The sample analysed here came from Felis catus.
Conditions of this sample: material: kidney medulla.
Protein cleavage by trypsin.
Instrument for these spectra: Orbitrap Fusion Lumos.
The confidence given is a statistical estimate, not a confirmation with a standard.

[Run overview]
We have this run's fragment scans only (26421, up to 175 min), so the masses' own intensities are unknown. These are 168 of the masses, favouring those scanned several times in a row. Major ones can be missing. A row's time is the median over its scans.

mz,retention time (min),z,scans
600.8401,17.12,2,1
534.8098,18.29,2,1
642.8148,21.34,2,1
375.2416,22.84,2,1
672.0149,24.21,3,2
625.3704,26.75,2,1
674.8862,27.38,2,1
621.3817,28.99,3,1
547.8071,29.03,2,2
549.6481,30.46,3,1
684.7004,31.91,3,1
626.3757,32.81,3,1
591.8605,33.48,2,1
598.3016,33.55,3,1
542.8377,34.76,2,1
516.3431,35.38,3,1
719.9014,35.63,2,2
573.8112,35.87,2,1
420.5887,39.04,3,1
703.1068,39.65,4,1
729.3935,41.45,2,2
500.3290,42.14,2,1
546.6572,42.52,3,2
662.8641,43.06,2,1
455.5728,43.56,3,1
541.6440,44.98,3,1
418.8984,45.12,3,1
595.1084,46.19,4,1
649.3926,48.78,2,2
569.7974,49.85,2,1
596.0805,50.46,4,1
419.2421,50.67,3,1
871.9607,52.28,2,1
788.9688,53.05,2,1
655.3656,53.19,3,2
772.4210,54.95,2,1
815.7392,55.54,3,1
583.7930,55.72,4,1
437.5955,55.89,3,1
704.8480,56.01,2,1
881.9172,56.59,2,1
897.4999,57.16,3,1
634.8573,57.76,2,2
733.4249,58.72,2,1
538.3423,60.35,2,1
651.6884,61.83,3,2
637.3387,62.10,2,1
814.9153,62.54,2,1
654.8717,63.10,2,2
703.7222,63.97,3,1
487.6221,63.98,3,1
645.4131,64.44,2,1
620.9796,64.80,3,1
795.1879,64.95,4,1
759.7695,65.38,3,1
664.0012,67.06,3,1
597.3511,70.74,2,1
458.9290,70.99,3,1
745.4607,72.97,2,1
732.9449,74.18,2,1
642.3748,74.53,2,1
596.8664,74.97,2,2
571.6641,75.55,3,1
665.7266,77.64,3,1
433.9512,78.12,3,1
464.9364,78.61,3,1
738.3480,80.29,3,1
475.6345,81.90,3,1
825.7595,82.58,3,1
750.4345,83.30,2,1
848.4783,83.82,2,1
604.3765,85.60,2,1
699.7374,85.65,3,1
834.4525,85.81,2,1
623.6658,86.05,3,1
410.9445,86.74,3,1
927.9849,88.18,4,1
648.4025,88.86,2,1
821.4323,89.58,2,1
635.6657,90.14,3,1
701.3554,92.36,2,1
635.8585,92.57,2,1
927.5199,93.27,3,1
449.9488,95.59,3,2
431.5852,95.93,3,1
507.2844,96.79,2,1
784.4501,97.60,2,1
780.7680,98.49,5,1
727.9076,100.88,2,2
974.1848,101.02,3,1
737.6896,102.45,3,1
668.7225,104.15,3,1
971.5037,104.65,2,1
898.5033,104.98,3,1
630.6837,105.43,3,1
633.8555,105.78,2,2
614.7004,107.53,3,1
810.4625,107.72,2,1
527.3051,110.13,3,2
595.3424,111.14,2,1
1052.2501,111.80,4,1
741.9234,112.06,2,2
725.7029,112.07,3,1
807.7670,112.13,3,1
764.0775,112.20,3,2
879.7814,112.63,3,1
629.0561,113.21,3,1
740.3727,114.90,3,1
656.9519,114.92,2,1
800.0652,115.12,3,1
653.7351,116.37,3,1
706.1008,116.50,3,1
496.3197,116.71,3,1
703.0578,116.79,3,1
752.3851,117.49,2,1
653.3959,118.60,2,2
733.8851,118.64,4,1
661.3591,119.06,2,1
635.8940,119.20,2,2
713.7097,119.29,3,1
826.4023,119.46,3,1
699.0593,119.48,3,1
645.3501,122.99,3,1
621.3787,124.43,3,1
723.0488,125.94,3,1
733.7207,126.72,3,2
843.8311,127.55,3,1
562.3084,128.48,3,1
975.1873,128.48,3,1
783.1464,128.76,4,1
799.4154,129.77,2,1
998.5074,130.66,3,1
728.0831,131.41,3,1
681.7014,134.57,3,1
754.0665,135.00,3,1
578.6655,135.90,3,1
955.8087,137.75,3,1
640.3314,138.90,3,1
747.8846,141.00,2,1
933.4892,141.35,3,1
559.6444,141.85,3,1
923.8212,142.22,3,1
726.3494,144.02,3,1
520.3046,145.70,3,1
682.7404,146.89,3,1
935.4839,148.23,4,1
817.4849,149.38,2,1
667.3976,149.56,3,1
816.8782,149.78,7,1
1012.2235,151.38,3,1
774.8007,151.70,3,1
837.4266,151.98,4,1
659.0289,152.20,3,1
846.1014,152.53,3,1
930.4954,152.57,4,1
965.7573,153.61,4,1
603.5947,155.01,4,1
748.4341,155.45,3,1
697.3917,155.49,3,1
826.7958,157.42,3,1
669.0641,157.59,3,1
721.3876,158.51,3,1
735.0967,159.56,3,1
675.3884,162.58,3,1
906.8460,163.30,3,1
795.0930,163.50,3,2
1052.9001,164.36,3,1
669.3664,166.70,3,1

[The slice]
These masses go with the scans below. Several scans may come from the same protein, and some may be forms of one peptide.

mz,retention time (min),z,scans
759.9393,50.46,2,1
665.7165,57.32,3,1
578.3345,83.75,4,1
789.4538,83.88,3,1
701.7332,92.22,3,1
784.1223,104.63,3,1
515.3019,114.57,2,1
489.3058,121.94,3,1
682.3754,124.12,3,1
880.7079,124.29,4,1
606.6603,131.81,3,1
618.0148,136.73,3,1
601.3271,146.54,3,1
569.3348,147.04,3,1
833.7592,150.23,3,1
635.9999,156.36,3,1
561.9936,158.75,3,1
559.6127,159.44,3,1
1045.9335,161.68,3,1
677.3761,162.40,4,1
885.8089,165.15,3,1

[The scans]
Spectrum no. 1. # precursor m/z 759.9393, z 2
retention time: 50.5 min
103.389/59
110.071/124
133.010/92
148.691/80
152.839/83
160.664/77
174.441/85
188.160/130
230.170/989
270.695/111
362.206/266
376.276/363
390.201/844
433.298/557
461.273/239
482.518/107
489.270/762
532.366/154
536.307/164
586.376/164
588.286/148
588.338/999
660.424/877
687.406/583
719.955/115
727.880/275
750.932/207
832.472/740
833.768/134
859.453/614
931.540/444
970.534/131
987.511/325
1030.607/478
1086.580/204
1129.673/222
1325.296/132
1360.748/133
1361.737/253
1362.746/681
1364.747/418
Marked peaks:
230.170 → intact tag
362.206 → a1
376.276 → y1
390.201 → b1
433.298 → y2
461.273 → a2
489.270 → b2
532.366 → y3
586.376 → y4-NH3
588.338 → b3
660.424 → y5
687.406 → b4
750.932 → precursor-H2O²⁺
832.472 → y7
859.453 → b6
931.540 → y8
987.511 → b8
1030.607 → y9
1086.580 → b9
1129.673 → y10
Call: [TMT6plex]-C[Carbamidomethyl]VVVGDGAVGK[TMT6plex] [0.99]

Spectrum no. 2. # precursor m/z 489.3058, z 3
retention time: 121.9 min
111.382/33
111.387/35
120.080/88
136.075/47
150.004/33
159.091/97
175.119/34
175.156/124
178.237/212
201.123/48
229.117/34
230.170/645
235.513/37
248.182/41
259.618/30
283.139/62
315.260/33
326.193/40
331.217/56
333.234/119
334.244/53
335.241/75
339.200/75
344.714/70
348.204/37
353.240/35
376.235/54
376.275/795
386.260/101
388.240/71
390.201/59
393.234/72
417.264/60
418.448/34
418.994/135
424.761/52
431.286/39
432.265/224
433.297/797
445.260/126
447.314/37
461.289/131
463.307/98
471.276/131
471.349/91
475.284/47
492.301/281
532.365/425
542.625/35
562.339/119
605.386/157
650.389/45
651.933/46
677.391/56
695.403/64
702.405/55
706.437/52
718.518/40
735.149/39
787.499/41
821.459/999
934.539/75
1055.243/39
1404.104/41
Marked peaks:
136.075 → immonium Y
201.123 → internal-DI-CO
229.117 → internal-DI
230.170 → intact tag
376.275 → y1
393.234 → b1
433.297 → y2
492.301 → b2
532.365 → y3
605.386 → b3
706.437 → b4
821.459 → b5
934.539 → b6
Call: [TMT6plex]-YVITDIVGK[TMT6plex] [0.99]

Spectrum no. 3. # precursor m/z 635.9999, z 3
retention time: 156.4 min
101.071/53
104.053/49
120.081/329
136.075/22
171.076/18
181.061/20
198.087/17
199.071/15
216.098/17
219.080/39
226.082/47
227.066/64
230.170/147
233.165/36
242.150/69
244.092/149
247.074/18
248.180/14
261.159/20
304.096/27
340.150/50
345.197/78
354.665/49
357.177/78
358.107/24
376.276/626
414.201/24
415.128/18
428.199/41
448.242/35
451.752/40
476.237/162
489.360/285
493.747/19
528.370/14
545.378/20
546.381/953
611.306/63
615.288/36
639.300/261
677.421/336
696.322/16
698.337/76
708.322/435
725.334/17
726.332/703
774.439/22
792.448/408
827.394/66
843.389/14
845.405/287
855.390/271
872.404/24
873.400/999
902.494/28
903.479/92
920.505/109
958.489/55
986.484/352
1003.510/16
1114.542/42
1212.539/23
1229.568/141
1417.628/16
Marked peaks:
101.071 → immonium Q
104.053 → immonium M
120.081 → immonium F
136.075 → immonium Y
216.098 → internal-QD-CO
219.080 → internal-DM-CO
230.170 → intact tag
233.165 → internal-FL-CO
242.150 → internal-LQ
244.092 → internal-QD
247.074 → internal-DM
261.159 → internal-FL
304.096 → internal-DMG
345.197 → b1
357.177 → internal-LQD
376.276 → y1
448.242 → a2
451.752 → y6-H2O²⁺
476.237 → b2
489.360 → y2
528.370 → y3-H2O
546.381 → y3
611.306 → a3
639.300 → b3
677.421 → y4
698.337 → a4
708.322 → b4-H2O
726.332 → b4
774.439 → y5-H2O
792.448 → y5
845.405 → a5
855.390 → b5-H2O
873.400 → b5
902.494 → y6-H2O
903.479 → y6-NH3
920.505 → y6
958.489 → a6
986.484 → b6
1114.542 → b7
1212.539 → b8-NH3
1229.568 → b8
1417.628 → b10
Call: [TMT6plex]-DMYSFLQDMGLK[TMT6plex] [0.99]

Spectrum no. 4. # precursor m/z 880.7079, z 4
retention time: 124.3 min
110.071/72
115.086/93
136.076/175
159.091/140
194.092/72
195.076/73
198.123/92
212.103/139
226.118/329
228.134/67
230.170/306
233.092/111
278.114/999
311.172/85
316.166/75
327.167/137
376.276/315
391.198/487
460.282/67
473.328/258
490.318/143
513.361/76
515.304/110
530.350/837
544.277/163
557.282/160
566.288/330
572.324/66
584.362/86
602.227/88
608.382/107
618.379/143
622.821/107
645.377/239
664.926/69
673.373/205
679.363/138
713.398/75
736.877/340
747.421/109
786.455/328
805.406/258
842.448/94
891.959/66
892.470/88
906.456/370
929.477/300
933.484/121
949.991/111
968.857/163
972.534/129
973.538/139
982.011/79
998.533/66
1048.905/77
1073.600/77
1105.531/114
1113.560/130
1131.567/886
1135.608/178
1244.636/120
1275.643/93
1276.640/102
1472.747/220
Marked peaks:
136.076 → immonium Y
198.123 → internal-PQ-CO
226.118 → internal-PQ
228.134 → internal-NI
230.170 → intact tag
278.114 → b2
316.166 → internal-PFA
327.167 → internal-PQT
376.276 → y1
391.198 → b3
473.328 → y2
530.350 → y3
544.277 → internal-PFALD
557.282 → y8-H2O²⁺
566.288 → y8²⁺
584.362 → internal-PEK[TMT6plex]
602.227 → internal-PQTC[Carbamidomethyl]D
645.377 → y4
805.406 → y5
842.448 → internal-PEK[TMT6plex]EE
906.456 → y6
929.477 → y15²⁺
1113.560 → y8-H2O
1131.567 → y8
Call: YNIVPEK[TMT6plex]EESPFALDVQTVPQTC[Carbamidomethyl]DGPK[TMT6plex] [0.90]

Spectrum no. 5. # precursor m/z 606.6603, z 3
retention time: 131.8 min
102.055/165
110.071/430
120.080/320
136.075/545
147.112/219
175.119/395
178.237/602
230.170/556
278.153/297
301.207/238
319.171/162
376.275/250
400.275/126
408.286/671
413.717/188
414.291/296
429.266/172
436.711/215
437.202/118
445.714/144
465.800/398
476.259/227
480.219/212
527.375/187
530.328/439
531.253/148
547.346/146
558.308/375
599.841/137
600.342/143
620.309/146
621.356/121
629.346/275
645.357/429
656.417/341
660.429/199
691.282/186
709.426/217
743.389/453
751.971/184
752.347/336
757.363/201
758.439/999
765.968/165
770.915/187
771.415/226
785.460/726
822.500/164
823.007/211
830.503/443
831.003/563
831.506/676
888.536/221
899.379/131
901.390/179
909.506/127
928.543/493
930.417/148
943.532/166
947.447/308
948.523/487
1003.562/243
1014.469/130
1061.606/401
Marked peaks:
102.055 → immonium E
175.119 → y1
230.170 → intact tag
301.207 → b1
429.266 → b2
530.328 → y4
558.308 → b3
629.346 → b4
645.357 → y5
743.389 → b5
758.439 → y6
928.543 → y8
930.417 → b7-NH3
947.447 → b7
Call: [TMT6plex]-AQEANM[Oxidation]GLLDEILR [0.99]
Further peaks fit a co-eluting peptide: [TMT6plex]-MEDFM[Oxidation]LLC[Carbamidomethyl]PDGSR (3+), giving y3 319.171, y5 531.253, y6 691.282, b4 752.347, b5 899.379

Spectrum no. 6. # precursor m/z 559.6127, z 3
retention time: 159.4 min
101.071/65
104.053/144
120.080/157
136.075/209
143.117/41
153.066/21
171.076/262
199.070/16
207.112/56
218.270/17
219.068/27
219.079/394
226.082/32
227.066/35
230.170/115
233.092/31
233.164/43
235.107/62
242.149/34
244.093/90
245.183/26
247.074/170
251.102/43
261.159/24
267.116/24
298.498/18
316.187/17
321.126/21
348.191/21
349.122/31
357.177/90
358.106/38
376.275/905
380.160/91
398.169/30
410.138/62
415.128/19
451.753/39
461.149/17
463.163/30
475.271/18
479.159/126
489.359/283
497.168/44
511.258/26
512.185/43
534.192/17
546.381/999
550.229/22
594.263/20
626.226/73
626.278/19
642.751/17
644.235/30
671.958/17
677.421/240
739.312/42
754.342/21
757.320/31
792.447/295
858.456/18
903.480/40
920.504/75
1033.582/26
Compared with scan 3, this peptide measures about 229.16 Da lighter. Recurring here: scan 3's y1, y2, y3, y4, y5 and y6. Moved by the same mass: scan 3's b2 to 247.074, b3 to 410.138, b4 to 497.168, b5 to 644.235, b6 to 757.320.
Marked peaks:
101.071 → immonium Q
104.053 → immonium M
120.080 → immonium F
136.075 → immonium Y
207.112 → internal-SF-CO
219.079 → a2
230.170 → intact tag
233.092 → internal-YS-H2O
233.164 → internal-FL-CO
235.107 → internal-SF
242.149 → internal-LQ
244.093 → internal-QD
245.183 → y2²⁺
247.074 → b2
251.102 → internal-YS
261.159 → internal-FL
348.191 → internal-SFL
357.177 → internal-LQD
376.275 → y1
380.160 → internal-YSF-H2O
398.169 → internal-YSF
410.138 → b3
451.753 → y6-H2O²⁺
479.159 → b4-H2O
489.359 → y2
497.168 → b4
546.381 → y3
626.226 → b5-H2O
644.235 → b5
677.421 → y4
739.312 → b6-H2O
757.320 → b6
792.447 → y5
903.480 → y6-NH3
920.504 → y6
1033.582 → y7
Call: DMYSFLQDMGLK[TMT6plex] [0.99]

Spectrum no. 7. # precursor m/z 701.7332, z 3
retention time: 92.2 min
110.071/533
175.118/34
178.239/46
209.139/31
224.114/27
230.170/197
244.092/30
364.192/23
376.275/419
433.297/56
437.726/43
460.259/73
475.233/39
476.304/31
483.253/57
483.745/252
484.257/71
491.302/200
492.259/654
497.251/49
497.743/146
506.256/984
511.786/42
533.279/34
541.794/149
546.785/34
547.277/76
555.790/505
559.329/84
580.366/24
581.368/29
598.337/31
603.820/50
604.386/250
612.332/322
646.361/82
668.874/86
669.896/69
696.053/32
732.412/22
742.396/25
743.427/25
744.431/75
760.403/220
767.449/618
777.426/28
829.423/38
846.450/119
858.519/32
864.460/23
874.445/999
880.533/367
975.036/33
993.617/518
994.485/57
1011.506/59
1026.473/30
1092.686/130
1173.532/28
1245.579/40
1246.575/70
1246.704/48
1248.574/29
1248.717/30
Marked peaks:
110.071 → immonium H
230.170 → intact tag
376.275 → y1
460.259 → b2
491.302 → y2
497.251 → b7-H2O²⁺
497.743 → b7-NH3²⁺
506.256 → b7²⁺
546.785 → b8-H2O²⁺
547.277 → b8-NH3²⁺
555.790 → b8²⁺
559.329 → b3
603.820 → b9-NH3²⁺
604.386 → y3
612.332 → b9²⁺
646.361 → b4
668.874 → b10²⁺
696.053 → precursor-NH3³⁺
732.412 → a5
742.396 → b5-H2O
760.403 → b5
767.449 → y4
846.450 → a6
864.460 → b13²⁺
874.445 → b6
880.533 → y5
993.617 → y6
994.485 → b7-NH3
1011.506 → b7
1092.686 → y7
Call: [TMT6plex]-TEVSNNHVLIYLDK[TMT6plex] [0.99]

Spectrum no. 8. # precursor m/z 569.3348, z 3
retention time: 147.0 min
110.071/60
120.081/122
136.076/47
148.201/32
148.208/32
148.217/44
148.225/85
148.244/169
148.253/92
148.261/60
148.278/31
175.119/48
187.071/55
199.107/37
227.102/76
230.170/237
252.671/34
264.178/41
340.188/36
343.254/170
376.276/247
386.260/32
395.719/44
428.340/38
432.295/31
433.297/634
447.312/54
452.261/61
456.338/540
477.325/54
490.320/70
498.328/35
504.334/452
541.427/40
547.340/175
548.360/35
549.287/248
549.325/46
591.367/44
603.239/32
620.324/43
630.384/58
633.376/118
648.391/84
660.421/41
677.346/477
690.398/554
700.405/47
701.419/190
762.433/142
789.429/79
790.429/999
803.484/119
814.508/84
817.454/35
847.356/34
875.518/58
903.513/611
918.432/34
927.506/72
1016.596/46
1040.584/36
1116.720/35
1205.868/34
Marked peaks: none made
Call: no reliable match

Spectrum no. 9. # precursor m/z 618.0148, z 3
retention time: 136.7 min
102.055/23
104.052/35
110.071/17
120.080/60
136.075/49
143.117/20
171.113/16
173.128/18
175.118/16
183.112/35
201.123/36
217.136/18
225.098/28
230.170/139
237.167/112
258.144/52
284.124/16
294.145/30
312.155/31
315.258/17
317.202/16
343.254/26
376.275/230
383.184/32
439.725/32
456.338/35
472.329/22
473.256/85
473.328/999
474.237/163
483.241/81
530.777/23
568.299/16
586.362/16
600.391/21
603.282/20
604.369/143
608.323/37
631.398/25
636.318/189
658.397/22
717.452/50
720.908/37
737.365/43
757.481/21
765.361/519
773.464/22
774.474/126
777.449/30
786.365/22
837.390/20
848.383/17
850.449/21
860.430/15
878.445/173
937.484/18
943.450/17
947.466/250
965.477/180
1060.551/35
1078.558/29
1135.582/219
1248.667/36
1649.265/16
Marked peaks:
102.055 → immonium E
104.052 → immonium M
136.075 → immonium Y
143.117 → internal-LG-CO
171.113 → internal-LG
173.128 → internal-IS-CO
183.112 → internal-IS-H2O
201.123 → internal-IS
230.170 → intact tag
237.167 → y2²⁺
258.144 → internal-SLG
317.202 → a1
376.275 → y1
473.256 → b3
473.328 → y2
586.362 → y3-H2O
604.369 → y3
608.323 → a4
636.318 → b4
717.452 → y4
737.365 → a5
765.361 → b5
774.474 → y5
850.449 → a6
860.430 → b6-H2O
878.445 → b6
937.484 → a7
947.466 → b7-H2O
965.477 → b7
1060.551 → b8-H2O
1078.558 → b8
1135.582 → b9
1248.667 → b10
Call: [TMT6plex]-DAGYEISLGLMPK[TMT6plex] [0.99]

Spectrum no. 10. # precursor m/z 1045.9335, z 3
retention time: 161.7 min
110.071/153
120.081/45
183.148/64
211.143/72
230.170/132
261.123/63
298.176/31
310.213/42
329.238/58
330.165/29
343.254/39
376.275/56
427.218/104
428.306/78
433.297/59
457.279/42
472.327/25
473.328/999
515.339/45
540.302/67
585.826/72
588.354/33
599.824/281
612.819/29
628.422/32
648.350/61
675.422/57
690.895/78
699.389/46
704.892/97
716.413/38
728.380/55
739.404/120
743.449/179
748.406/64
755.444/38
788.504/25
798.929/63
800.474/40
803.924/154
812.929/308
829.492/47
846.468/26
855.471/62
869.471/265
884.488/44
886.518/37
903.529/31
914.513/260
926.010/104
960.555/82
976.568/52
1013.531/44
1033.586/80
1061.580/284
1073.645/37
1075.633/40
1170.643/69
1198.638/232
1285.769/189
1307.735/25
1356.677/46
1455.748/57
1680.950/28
Marked peaks:
110.071 → immonium H
120.081 → immonium F
183.148 → internal-PL-CO
211.143 → internal-PL
230.170 → intact tag
298.176 → internal-PLS
310.213 → internal-PLV
329.238 → b1
330.165 → internal-LSE
376.275 → y1
427.218 → internal-PLSE
428.306 → b2
457.279 → internal-PLVF
473.328 → y2
515.339 → b3
540.302 → internal-PLSEL
588.354 → y3
599.824 → b9²⁺
628.422 → b4
648.350 → b10²⁺
699.389 → y4-NH3
704.892 → b11²⁺
716.413 → y4
739.404 → b12-H2O²⁺
743.449 → b5
748.406 → b12²⁺
800.474 → b6
803.924 → b13-H2O²⁺
812.929 → b13²⁺
829.492 → y5
869.471 → b14²⁺
886.518 → a7
914.513 → b7
926.010 → b15²⁺
976.568 → y6
1033.586 → a8
1061.580 → b8
1075.633 → y7
1170.643 → a9
1198.638 → b9
1285.769 → y9
Call: [TMT6plex]-VVSLDGNFHPLSELIPLVFIQDPK[TMT6plex] [0.99]

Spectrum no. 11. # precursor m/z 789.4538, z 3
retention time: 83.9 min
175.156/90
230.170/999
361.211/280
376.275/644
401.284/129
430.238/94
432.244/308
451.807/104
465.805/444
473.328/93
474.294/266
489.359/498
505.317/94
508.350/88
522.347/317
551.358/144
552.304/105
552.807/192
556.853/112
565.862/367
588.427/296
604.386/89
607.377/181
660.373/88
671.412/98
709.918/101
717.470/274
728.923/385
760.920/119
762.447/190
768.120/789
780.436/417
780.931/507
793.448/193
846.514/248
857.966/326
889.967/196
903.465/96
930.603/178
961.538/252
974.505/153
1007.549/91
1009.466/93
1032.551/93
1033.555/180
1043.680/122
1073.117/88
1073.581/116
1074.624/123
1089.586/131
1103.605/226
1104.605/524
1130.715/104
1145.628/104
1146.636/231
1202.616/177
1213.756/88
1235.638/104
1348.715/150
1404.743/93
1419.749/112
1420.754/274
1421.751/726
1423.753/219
Marked peaks:
230.170 → intact tag
376.275 → y1
401.284 → b3²⁺
465.805 → b4²⁺
489.359 → y2
522.347 → b5²⁺
556.853 → b6-H2O²⁺
565.862 → b6²⁺
588.427 → y3
717.470 → y4
760.920 → b9²⁺
768.120 → precursor-CH4SO³⁺
846.514 → y5
889.967 → b11²⁺
930.603 → b4
961.538 → y6
1043.680 → b5
1089.586 → y7
1130.715 → b6
1213.756 → b7-CH4SO
Call: [TMT6plex]-K[TMT6plex]LTELSM[Oxidation]QDEEVIK[TMT6plex] [0.99]

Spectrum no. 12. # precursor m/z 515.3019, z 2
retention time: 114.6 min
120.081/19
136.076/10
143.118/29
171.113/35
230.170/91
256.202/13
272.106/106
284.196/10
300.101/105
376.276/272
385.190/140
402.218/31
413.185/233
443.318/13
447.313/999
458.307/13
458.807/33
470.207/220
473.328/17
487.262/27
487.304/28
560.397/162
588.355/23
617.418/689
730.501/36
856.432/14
Marked peaks: none made
Call: not identified

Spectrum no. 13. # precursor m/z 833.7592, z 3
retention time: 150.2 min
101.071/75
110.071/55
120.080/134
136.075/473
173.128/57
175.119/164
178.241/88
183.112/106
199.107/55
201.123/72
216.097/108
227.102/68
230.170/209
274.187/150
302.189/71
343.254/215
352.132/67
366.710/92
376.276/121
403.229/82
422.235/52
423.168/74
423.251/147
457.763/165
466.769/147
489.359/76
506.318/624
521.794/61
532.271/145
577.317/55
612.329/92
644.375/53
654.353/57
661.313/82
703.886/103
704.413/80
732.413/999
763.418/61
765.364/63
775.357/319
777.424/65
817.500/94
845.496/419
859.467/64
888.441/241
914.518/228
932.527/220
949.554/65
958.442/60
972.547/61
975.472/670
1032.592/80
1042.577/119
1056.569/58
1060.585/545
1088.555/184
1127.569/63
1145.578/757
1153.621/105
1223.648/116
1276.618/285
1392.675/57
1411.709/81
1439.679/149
Marked peaks:
101.071 → immonium Q
136.075 → immonium Y
173.128 → internal-LS-CO
175.119 → y1
183.112 → internal-LS-H2O
199.107 → internal-PE-CO
201.123 → internal-LS
216.097 → internal-SQ
227.102 → internal-PE
230.170 → intact tag
274.187 → y2
343.254 → b1
352.132 → internal-YMG
403.229 → y3
423.168 → internal-QYM
506.318 → b2
532.271 → y4
661.313 → y5
704.413 → a4
732.413 → b4
775.357 → y6
817.500 → a5
845.496 → b5
888.441 → y7
914.518 → b6-H2O
932.527 → b6
958.442 → y8-NH3
975.472 → y8
1032.592 → a7
1042.577 → b7-H2O
1060.585 → b7
1088.555 → y9
1127.569 → y10-H2O
1145.578 → y10
1223.648 → b8
1276.618 → y11
1411.709 → b10
1439.679 → y12
Call: [TMT6plex]-LYPELSQYMGLSLNEEEVR [0.99]

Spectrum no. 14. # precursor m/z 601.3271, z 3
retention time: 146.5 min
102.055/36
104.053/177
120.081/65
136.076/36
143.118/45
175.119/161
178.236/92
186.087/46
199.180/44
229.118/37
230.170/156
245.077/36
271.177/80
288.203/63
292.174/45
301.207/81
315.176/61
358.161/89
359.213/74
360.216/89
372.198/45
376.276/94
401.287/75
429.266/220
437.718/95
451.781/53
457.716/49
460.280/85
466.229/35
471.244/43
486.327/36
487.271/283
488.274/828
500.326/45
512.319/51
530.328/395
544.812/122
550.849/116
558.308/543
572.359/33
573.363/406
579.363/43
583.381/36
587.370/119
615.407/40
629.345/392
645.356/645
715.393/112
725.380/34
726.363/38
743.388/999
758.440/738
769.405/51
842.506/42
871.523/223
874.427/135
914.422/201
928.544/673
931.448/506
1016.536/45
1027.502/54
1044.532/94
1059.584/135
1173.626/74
Relative to scan 5, this peptide measures about 16.00 Da lighter. The peaks in common include scan 5's b3, b4, b5, y1, y4, y5, y6 and y8. Shifted by that mass: scan 5's b7 to 931.448.
Marked peaks:
102.055 → immonium E
104.053 → immonium M
175.119 → y1
186.087 → internal-AN
229.118 → internal-LD
230.170 → intact tag
245.077 → internal-DE
271.177 → y2-NH3
288.203 → y2
301.207 → b1
358.161 → internal-LDE
401.287 → y3
429.266 → b2
471.244 → internal-LLDE
512.319 → y4-H2O
530.328 → y4
558.308 → b3
629.345 → b4
645.356 → y5
715.393 → a5
725.380 → b5-H2O
726.363 → b5-NH3
743.388 → b5
758.440 → y6
871.523 → y7
874.427 → b6
914.422 → b7-NH3
928.544 → y8
931.448 → b7
1016.536 → a8
1027.502 → b8-NH3
1044.532 → b8
1059.584 → y9
1173.626 → y10
Call: [TMT6plex]-AQEANMGLLDEILR [0.99]

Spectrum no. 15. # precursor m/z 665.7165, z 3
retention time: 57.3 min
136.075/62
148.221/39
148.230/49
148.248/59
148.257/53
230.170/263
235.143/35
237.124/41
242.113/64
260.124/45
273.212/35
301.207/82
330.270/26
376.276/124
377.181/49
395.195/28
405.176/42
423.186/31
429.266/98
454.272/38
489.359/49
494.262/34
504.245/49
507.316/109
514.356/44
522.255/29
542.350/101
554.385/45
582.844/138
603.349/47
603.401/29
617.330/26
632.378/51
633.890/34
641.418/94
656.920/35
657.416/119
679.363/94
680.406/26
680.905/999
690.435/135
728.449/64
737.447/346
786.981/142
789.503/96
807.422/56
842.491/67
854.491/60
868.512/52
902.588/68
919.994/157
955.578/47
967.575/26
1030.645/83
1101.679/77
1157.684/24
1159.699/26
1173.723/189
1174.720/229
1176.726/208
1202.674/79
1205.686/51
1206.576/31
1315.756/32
Marked peaks:
136.075 → immonium Y
230.170 → intact tag
242.113 → b3-H2O
260.124 → b3
376.276 → y1
395.195 → a4
405.176 → b4-H2O
423.186 → b4
494.262 → a5
504.245 → b5-H2O
507.316 → y2
522.255 → b5
554.385 → internal-PVK[TMT6plex]
582.844 → y6²⁺
617.330 → b6-H2O
632.378 → y7²⁺
679.363 → y4
680.905 → y8²⁺
737.447 → y9²⁺
786.981 → y10²⁺
807.422 → y5
854.491 → internal-PVK[TMT6plex]QGD
868.512 → y11²⁺
Call: TGTYVLPVK[TMT6plex]QGDMK[TMT6plex] [0.99]

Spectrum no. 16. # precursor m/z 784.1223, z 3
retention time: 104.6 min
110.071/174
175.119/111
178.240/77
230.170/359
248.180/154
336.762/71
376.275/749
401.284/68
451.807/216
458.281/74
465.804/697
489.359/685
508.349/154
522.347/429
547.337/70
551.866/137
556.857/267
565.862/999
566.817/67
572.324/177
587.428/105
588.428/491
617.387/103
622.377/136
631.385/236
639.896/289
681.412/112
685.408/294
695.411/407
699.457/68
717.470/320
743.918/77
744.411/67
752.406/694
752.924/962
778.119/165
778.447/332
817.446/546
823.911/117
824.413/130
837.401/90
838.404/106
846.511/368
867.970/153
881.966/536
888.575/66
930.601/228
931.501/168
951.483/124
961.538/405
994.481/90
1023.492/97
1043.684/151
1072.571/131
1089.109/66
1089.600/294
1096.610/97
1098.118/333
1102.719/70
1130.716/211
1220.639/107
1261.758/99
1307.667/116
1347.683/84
Compared with scan 11, this peptide measures about 15.99 Da lighter. Recurring here: scan 11's b6²⁺, y1, y2, y3, y4, y5, y6 and y7. Shifted by that mass, divided by the ion's charge: that scan's b9²⁺ to 752.924, b11²⁺ to 881.966.
Marked peaks:
230.170 → intact tag
376.275 → y1
401.284 → b3²⁺
465.804 → b4²⁺
489.359 → y2
522.347 → b5²⁺
556.857 → b6-H2O²⁺
565.862 → b6²⁺
587.428 → b1
588.428 → y3
622.377 → b7-H2O²⁺
631.385 → b7²⁺
695.411 → b8²⁺
699.457 → y4-H2O
717.470 → y4
743.918 → b9-H2O²⁺
744.411 → b9-NH3²⁺
752.924 → b9²⁺
778.119 → precursor-H2O³⁺
778.447 → precursor-NH3³⁺
817.446 → b10²⁺
846.511 → y5
881.966 → b11²⁺
930.601 → b4
931.501 → b12²⁺
961.538 → y6
1043.684 → b5
1072.571 → y7-NH3
1089.600 → y7
1102.719 → a6
1130.716 → b6
1220.639 → y8
1261.758 → b7
1307.667 → y9
Call: [TMT6plex]-K[TMT6plex]LTELSMQDEEVIK[TMT6plex] [0.99]

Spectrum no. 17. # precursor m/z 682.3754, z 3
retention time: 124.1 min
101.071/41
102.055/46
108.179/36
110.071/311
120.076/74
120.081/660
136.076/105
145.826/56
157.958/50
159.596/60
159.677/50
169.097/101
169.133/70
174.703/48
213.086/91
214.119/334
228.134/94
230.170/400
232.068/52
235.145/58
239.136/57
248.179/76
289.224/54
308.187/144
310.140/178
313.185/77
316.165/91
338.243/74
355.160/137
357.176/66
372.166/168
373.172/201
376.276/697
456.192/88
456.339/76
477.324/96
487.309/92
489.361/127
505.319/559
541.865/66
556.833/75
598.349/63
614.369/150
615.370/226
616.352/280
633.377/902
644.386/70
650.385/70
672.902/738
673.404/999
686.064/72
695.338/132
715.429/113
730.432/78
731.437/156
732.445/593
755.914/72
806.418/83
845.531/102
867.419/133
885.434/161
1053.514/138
Marked peaks:
101.071 → immonium Q
102.055 → immonium E
120.081 → immonium F
169.097 → internal-PA
214.119 → b2
228.134 → internal-VQ
230.170 → intact tag
308.187 → y3-H2O²⁺
313.185 → b3
316.165 → internal-PAF
357.176 → internal-QLD
376.276 → y1
487.309 → y2-H2O
505.319 → y2
615.370 → y3-H2O
616.352 → y3-NH3
633.377 → y3
732.445 → y4
845.531 → y5
867.419 → b8-H2O
885.434 → b8
1053.514 → b10
Call: VNVQLDESPAFLVQEK[TMT6plex] [0.99]

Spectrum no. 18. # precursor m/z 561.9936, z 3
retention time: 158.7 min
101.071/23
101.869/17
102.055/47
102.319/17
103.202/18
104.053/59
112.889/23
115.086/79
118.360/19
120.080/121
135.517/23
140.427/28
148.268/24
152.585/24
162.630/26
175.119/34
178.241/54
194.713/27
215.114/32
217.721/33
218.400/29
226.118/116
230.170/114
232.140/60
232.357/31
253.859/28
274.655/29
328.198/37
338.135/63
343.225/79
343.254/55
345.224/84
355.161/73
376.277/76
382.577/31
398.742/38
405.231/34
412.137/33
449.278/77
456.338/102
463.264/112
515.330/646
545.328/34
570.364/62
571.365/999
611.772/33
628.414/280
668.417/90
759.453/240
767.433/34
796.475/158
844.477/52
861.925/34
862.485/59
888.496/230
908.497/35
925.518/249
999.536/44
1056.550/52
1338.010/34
Marked peaks:
101.071 → immonium Q
102.055 → immonium E
104.053 → immonium M
175.119 → y1
215.114 → y2-NH3
226.118 → internal-PQ
230.170 → intact tag
232.140 → y2
328.198 → y3-NH3
343.254 → b1
345.224 → y3
355.161 → internal-PQE
456.338 → b2
515.330 → y5
571.365 → b3
628.414 → y6
668.417 → b4
759.453 → y7
796.475 → b5
888.496 → y8
908.497 → b6-NH3
925.518 → b6
999.536 → y9-NH3
1056.550 → b7
Call: [TMT6plex]-LLDPQEMLGLLGR [0.99]

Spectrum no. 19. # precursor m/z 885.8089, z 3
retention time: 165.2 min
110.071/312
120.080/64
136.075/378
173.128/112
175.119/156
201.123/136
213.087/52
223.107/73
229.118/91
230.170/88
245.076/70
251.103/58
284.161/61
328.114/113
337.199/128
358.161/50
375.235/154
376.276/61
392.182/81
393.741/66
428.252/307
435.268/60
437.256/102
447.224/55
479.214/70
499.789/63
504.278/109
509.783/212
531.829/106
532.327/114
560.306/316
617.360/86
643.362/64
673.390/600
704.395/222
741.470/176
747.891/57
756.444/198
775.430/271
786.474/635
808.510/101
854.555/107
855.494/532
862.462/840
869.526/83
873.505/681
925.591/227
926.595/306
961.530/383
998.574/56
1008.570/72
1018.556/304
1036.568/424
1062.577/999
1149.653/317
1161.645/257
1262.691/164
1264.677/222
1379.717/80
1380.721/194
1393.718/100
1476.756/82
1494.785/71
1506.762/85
Marked peaks:
136.075 → immonium Y
173.128 → internal-LS-CO
175.119 → y1
201.123 → internal-LS
223.107 → internal-SY-CO
229.118 → internal-LD
230.170 → intact tag
245.076 → internal-DE
251.103 → internal-SY
358.161 → internal-LDE
375.235 → y3
392.182 → internal-YLD
447.224 → b2
479.214 → internal-SYLD
504.278 → y4
560.306 → b3
617.360 → y5
673.390 → b4
704.395 → y6
775.430 → y7
786.474 → b5
855.494 → b6-H2O
862.462 → y8
873.505 → b6
961.530 → y9
1008.570 → a7
1018.556 → b7-H2O
1036.568 → b7
1062.577 → y10
1149.653 → b8
1161.645 → y11
1262.691 → y12
1264.677 → b9
1393.718 → b10
1476.756 → b11-H2O
1506.762 → y14
Call: [TMT6plex]-GC[Carbamidomethyl]ILLSYLDETVTVSASLESLR [0.99]

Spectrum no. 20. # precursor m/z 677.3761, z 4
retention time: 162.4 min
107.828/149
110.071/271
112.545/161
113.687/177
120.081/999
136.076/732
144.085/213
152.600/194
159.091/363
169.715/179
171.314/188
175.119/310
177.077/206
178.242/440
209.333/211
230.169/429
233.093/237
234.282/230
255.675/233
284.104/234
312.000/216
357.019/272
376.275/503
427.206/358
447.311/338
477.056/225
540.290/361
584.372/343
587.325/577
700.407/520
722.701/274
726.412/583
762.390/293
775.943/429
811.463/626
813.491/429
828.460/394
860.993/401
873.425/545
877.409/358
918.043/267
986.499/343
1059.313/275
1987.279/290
Marked peaks:
110.071 → immonium H
120.081 → immonium F
136.076 → immonium Y
175.119 → y1
230.169 → intact tag
427.206 → y3
540.290 → y4
587.325 → b3
700.407 → b4
726.412 → b10²⁺
775.943 → b11²⁺
811.463 → b12²⁺
813.491 → b5
860.993 → b13²⁺
873.425 → y7
986.499 → y8
Call: [TMT6plex]-EDLLLPIYHQVAVLFADLHDR [0.99]

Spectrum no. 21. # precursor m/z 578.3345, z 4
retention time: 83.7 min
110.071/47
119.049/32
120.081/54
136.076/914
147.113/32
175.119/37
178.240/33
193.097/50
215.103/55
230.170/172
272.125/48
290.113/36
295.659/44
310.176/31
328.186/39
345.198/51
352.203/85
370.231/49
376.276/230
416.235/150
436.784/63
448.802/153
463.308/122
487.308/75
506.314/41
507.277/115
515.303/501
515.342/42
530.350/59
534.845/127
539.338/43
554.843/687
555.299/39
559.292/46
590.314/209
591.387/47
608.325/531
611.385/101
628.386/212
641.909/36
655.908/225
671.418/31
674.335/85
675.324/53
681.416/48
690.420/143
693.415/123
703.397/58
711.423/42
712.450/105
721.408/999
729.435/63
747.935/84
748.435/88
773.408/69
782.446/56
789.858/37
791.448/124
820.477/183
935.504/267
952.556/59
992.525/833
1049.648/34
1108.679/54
Marked peaks:
136.076 → immonium Y
230.170 → intact tag
345.198 → b1
370.231 → y5³⁺
376.276 → y1
416.235 → b2
448.802 → y3²⁺
487.308 → a3
506.314 → y4²⁺
515.303 → b3
539.338 → y2
554.843 → y5²⁺
611.385 → y6²⁺
628.386 → b4
681.416 → y8-H2O²⁺
690.420 → y8²⁺
711.423 → b5-H2O
729.435 → b5
747.935 → y9²⁺
748.435 → y9²⁺ iso1
782.446 → y10-H2O²⁺
791.448 → y10²⁺
1108.679 → y5
Call: [TMT6plex]-DAVITSN[Deamidated]GTLPDK[TMT6plex]YK[TMT6plex] [0.90]

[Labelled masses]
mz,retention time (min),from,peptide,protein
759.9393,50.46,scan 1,[TMT6plex]-C[Carbamidomethyl]VVVGDGAVGK[TMT6plex],CDC42
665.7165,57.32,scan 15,TGTYVLPVK[TMT6plex]QGDMK[TMT6plex],A2M
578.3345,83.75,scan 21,[TMT6plex]-DAVITSN[Deamidated]GTLPDK[TMT6plex]YK[TMT6plex],AASS
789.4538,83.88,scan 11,[TMT6plex]-K[TMT6plex]LTELSM[Oxidation]QDEEVIK[TMT6plex],TIMM10
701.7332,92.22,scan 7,[TMT6plex]-TEVSNNHVLIYLDK[TMT6plex],A2M
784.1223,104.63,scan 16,[TMT6plex]-K[TMT6plex]LTELSMQDEEVIK[TMT6plex],TIMM10
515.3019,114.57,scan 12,not assigned,-
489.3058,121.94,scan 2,[TMT6plex]-YVITDIVGK[TMT6plex],ACACB
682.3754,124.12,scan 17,VNVQLDESPAFLVQEK[TMT6plex],A2M
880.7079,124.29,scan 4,YNIVPEK[TMT6plex]EESPFALDVQTVPQTC[Carbamidomethyl]DGPK[TMT6plex],A2M
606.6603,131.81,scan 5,[TMT6plex]-AQEANM[Oxidation]GLLDEILR,AASS
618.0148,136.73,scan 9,[TMT6plex]-DAGYEISLGLMPK[TMT6plex],AASS
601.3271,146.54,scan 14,[TMT6plex]-AQEANMGLLDEILR,AASS
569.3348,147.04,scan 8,not assigned,-
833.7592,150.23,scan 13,[TMT6plex]-LYPELSQYMGLSLNEEEVR,SDCBP
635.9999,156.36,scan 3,[TMT6plex]-DMYSFLQDMGLK[TMT6plex],A2M
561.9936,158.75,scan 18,[TMT6plex]-LLDPQEMLGLLGR,FDXR
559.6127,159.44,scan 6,DMYSFLQDMGLK[TMT6plex],A2M
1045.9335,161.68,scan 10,[TMT6plex]-VVSLDGNFHPLSELIPLVFIQDPK[TMT6plex],A2M
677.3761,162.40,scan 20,[TMT6plex]-EDLLLPIYHQVAVLFADLHDR,ACACB
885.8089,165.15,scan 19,[TMT6plex]-GC[Carbamidomethyl]ILLSYLDETVTVSASLESLR,A2M

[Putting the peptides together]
- Scans 2 and 20: 2 peptides of acetyl-CoA carboxylase (ACACB, A0ABI8AE72). These scans cover residues 1889-1897 and 2281-2301 of its 2456 residues.
- Scans 3, 4, 6, 7, 10, 15, 17 and 19: 7 peptides of Alpha-2-macroglobulin (A2M, A0ABI7YCN6). These scans cover residues 36-57, 137-160, 497-510, 656-667, 816-831, 1320-1346 and 1398-1411 of its 1464 residues.
- Scans 5, 9, 14 and 21: 3 peptides of Saccharopine dehydrogenase (NAD(+), L-glutamate-forming) (AASS, A0ABI7W0N0). These scans cover residues 188-201, 273-285 and 519-533 of its 999 residues.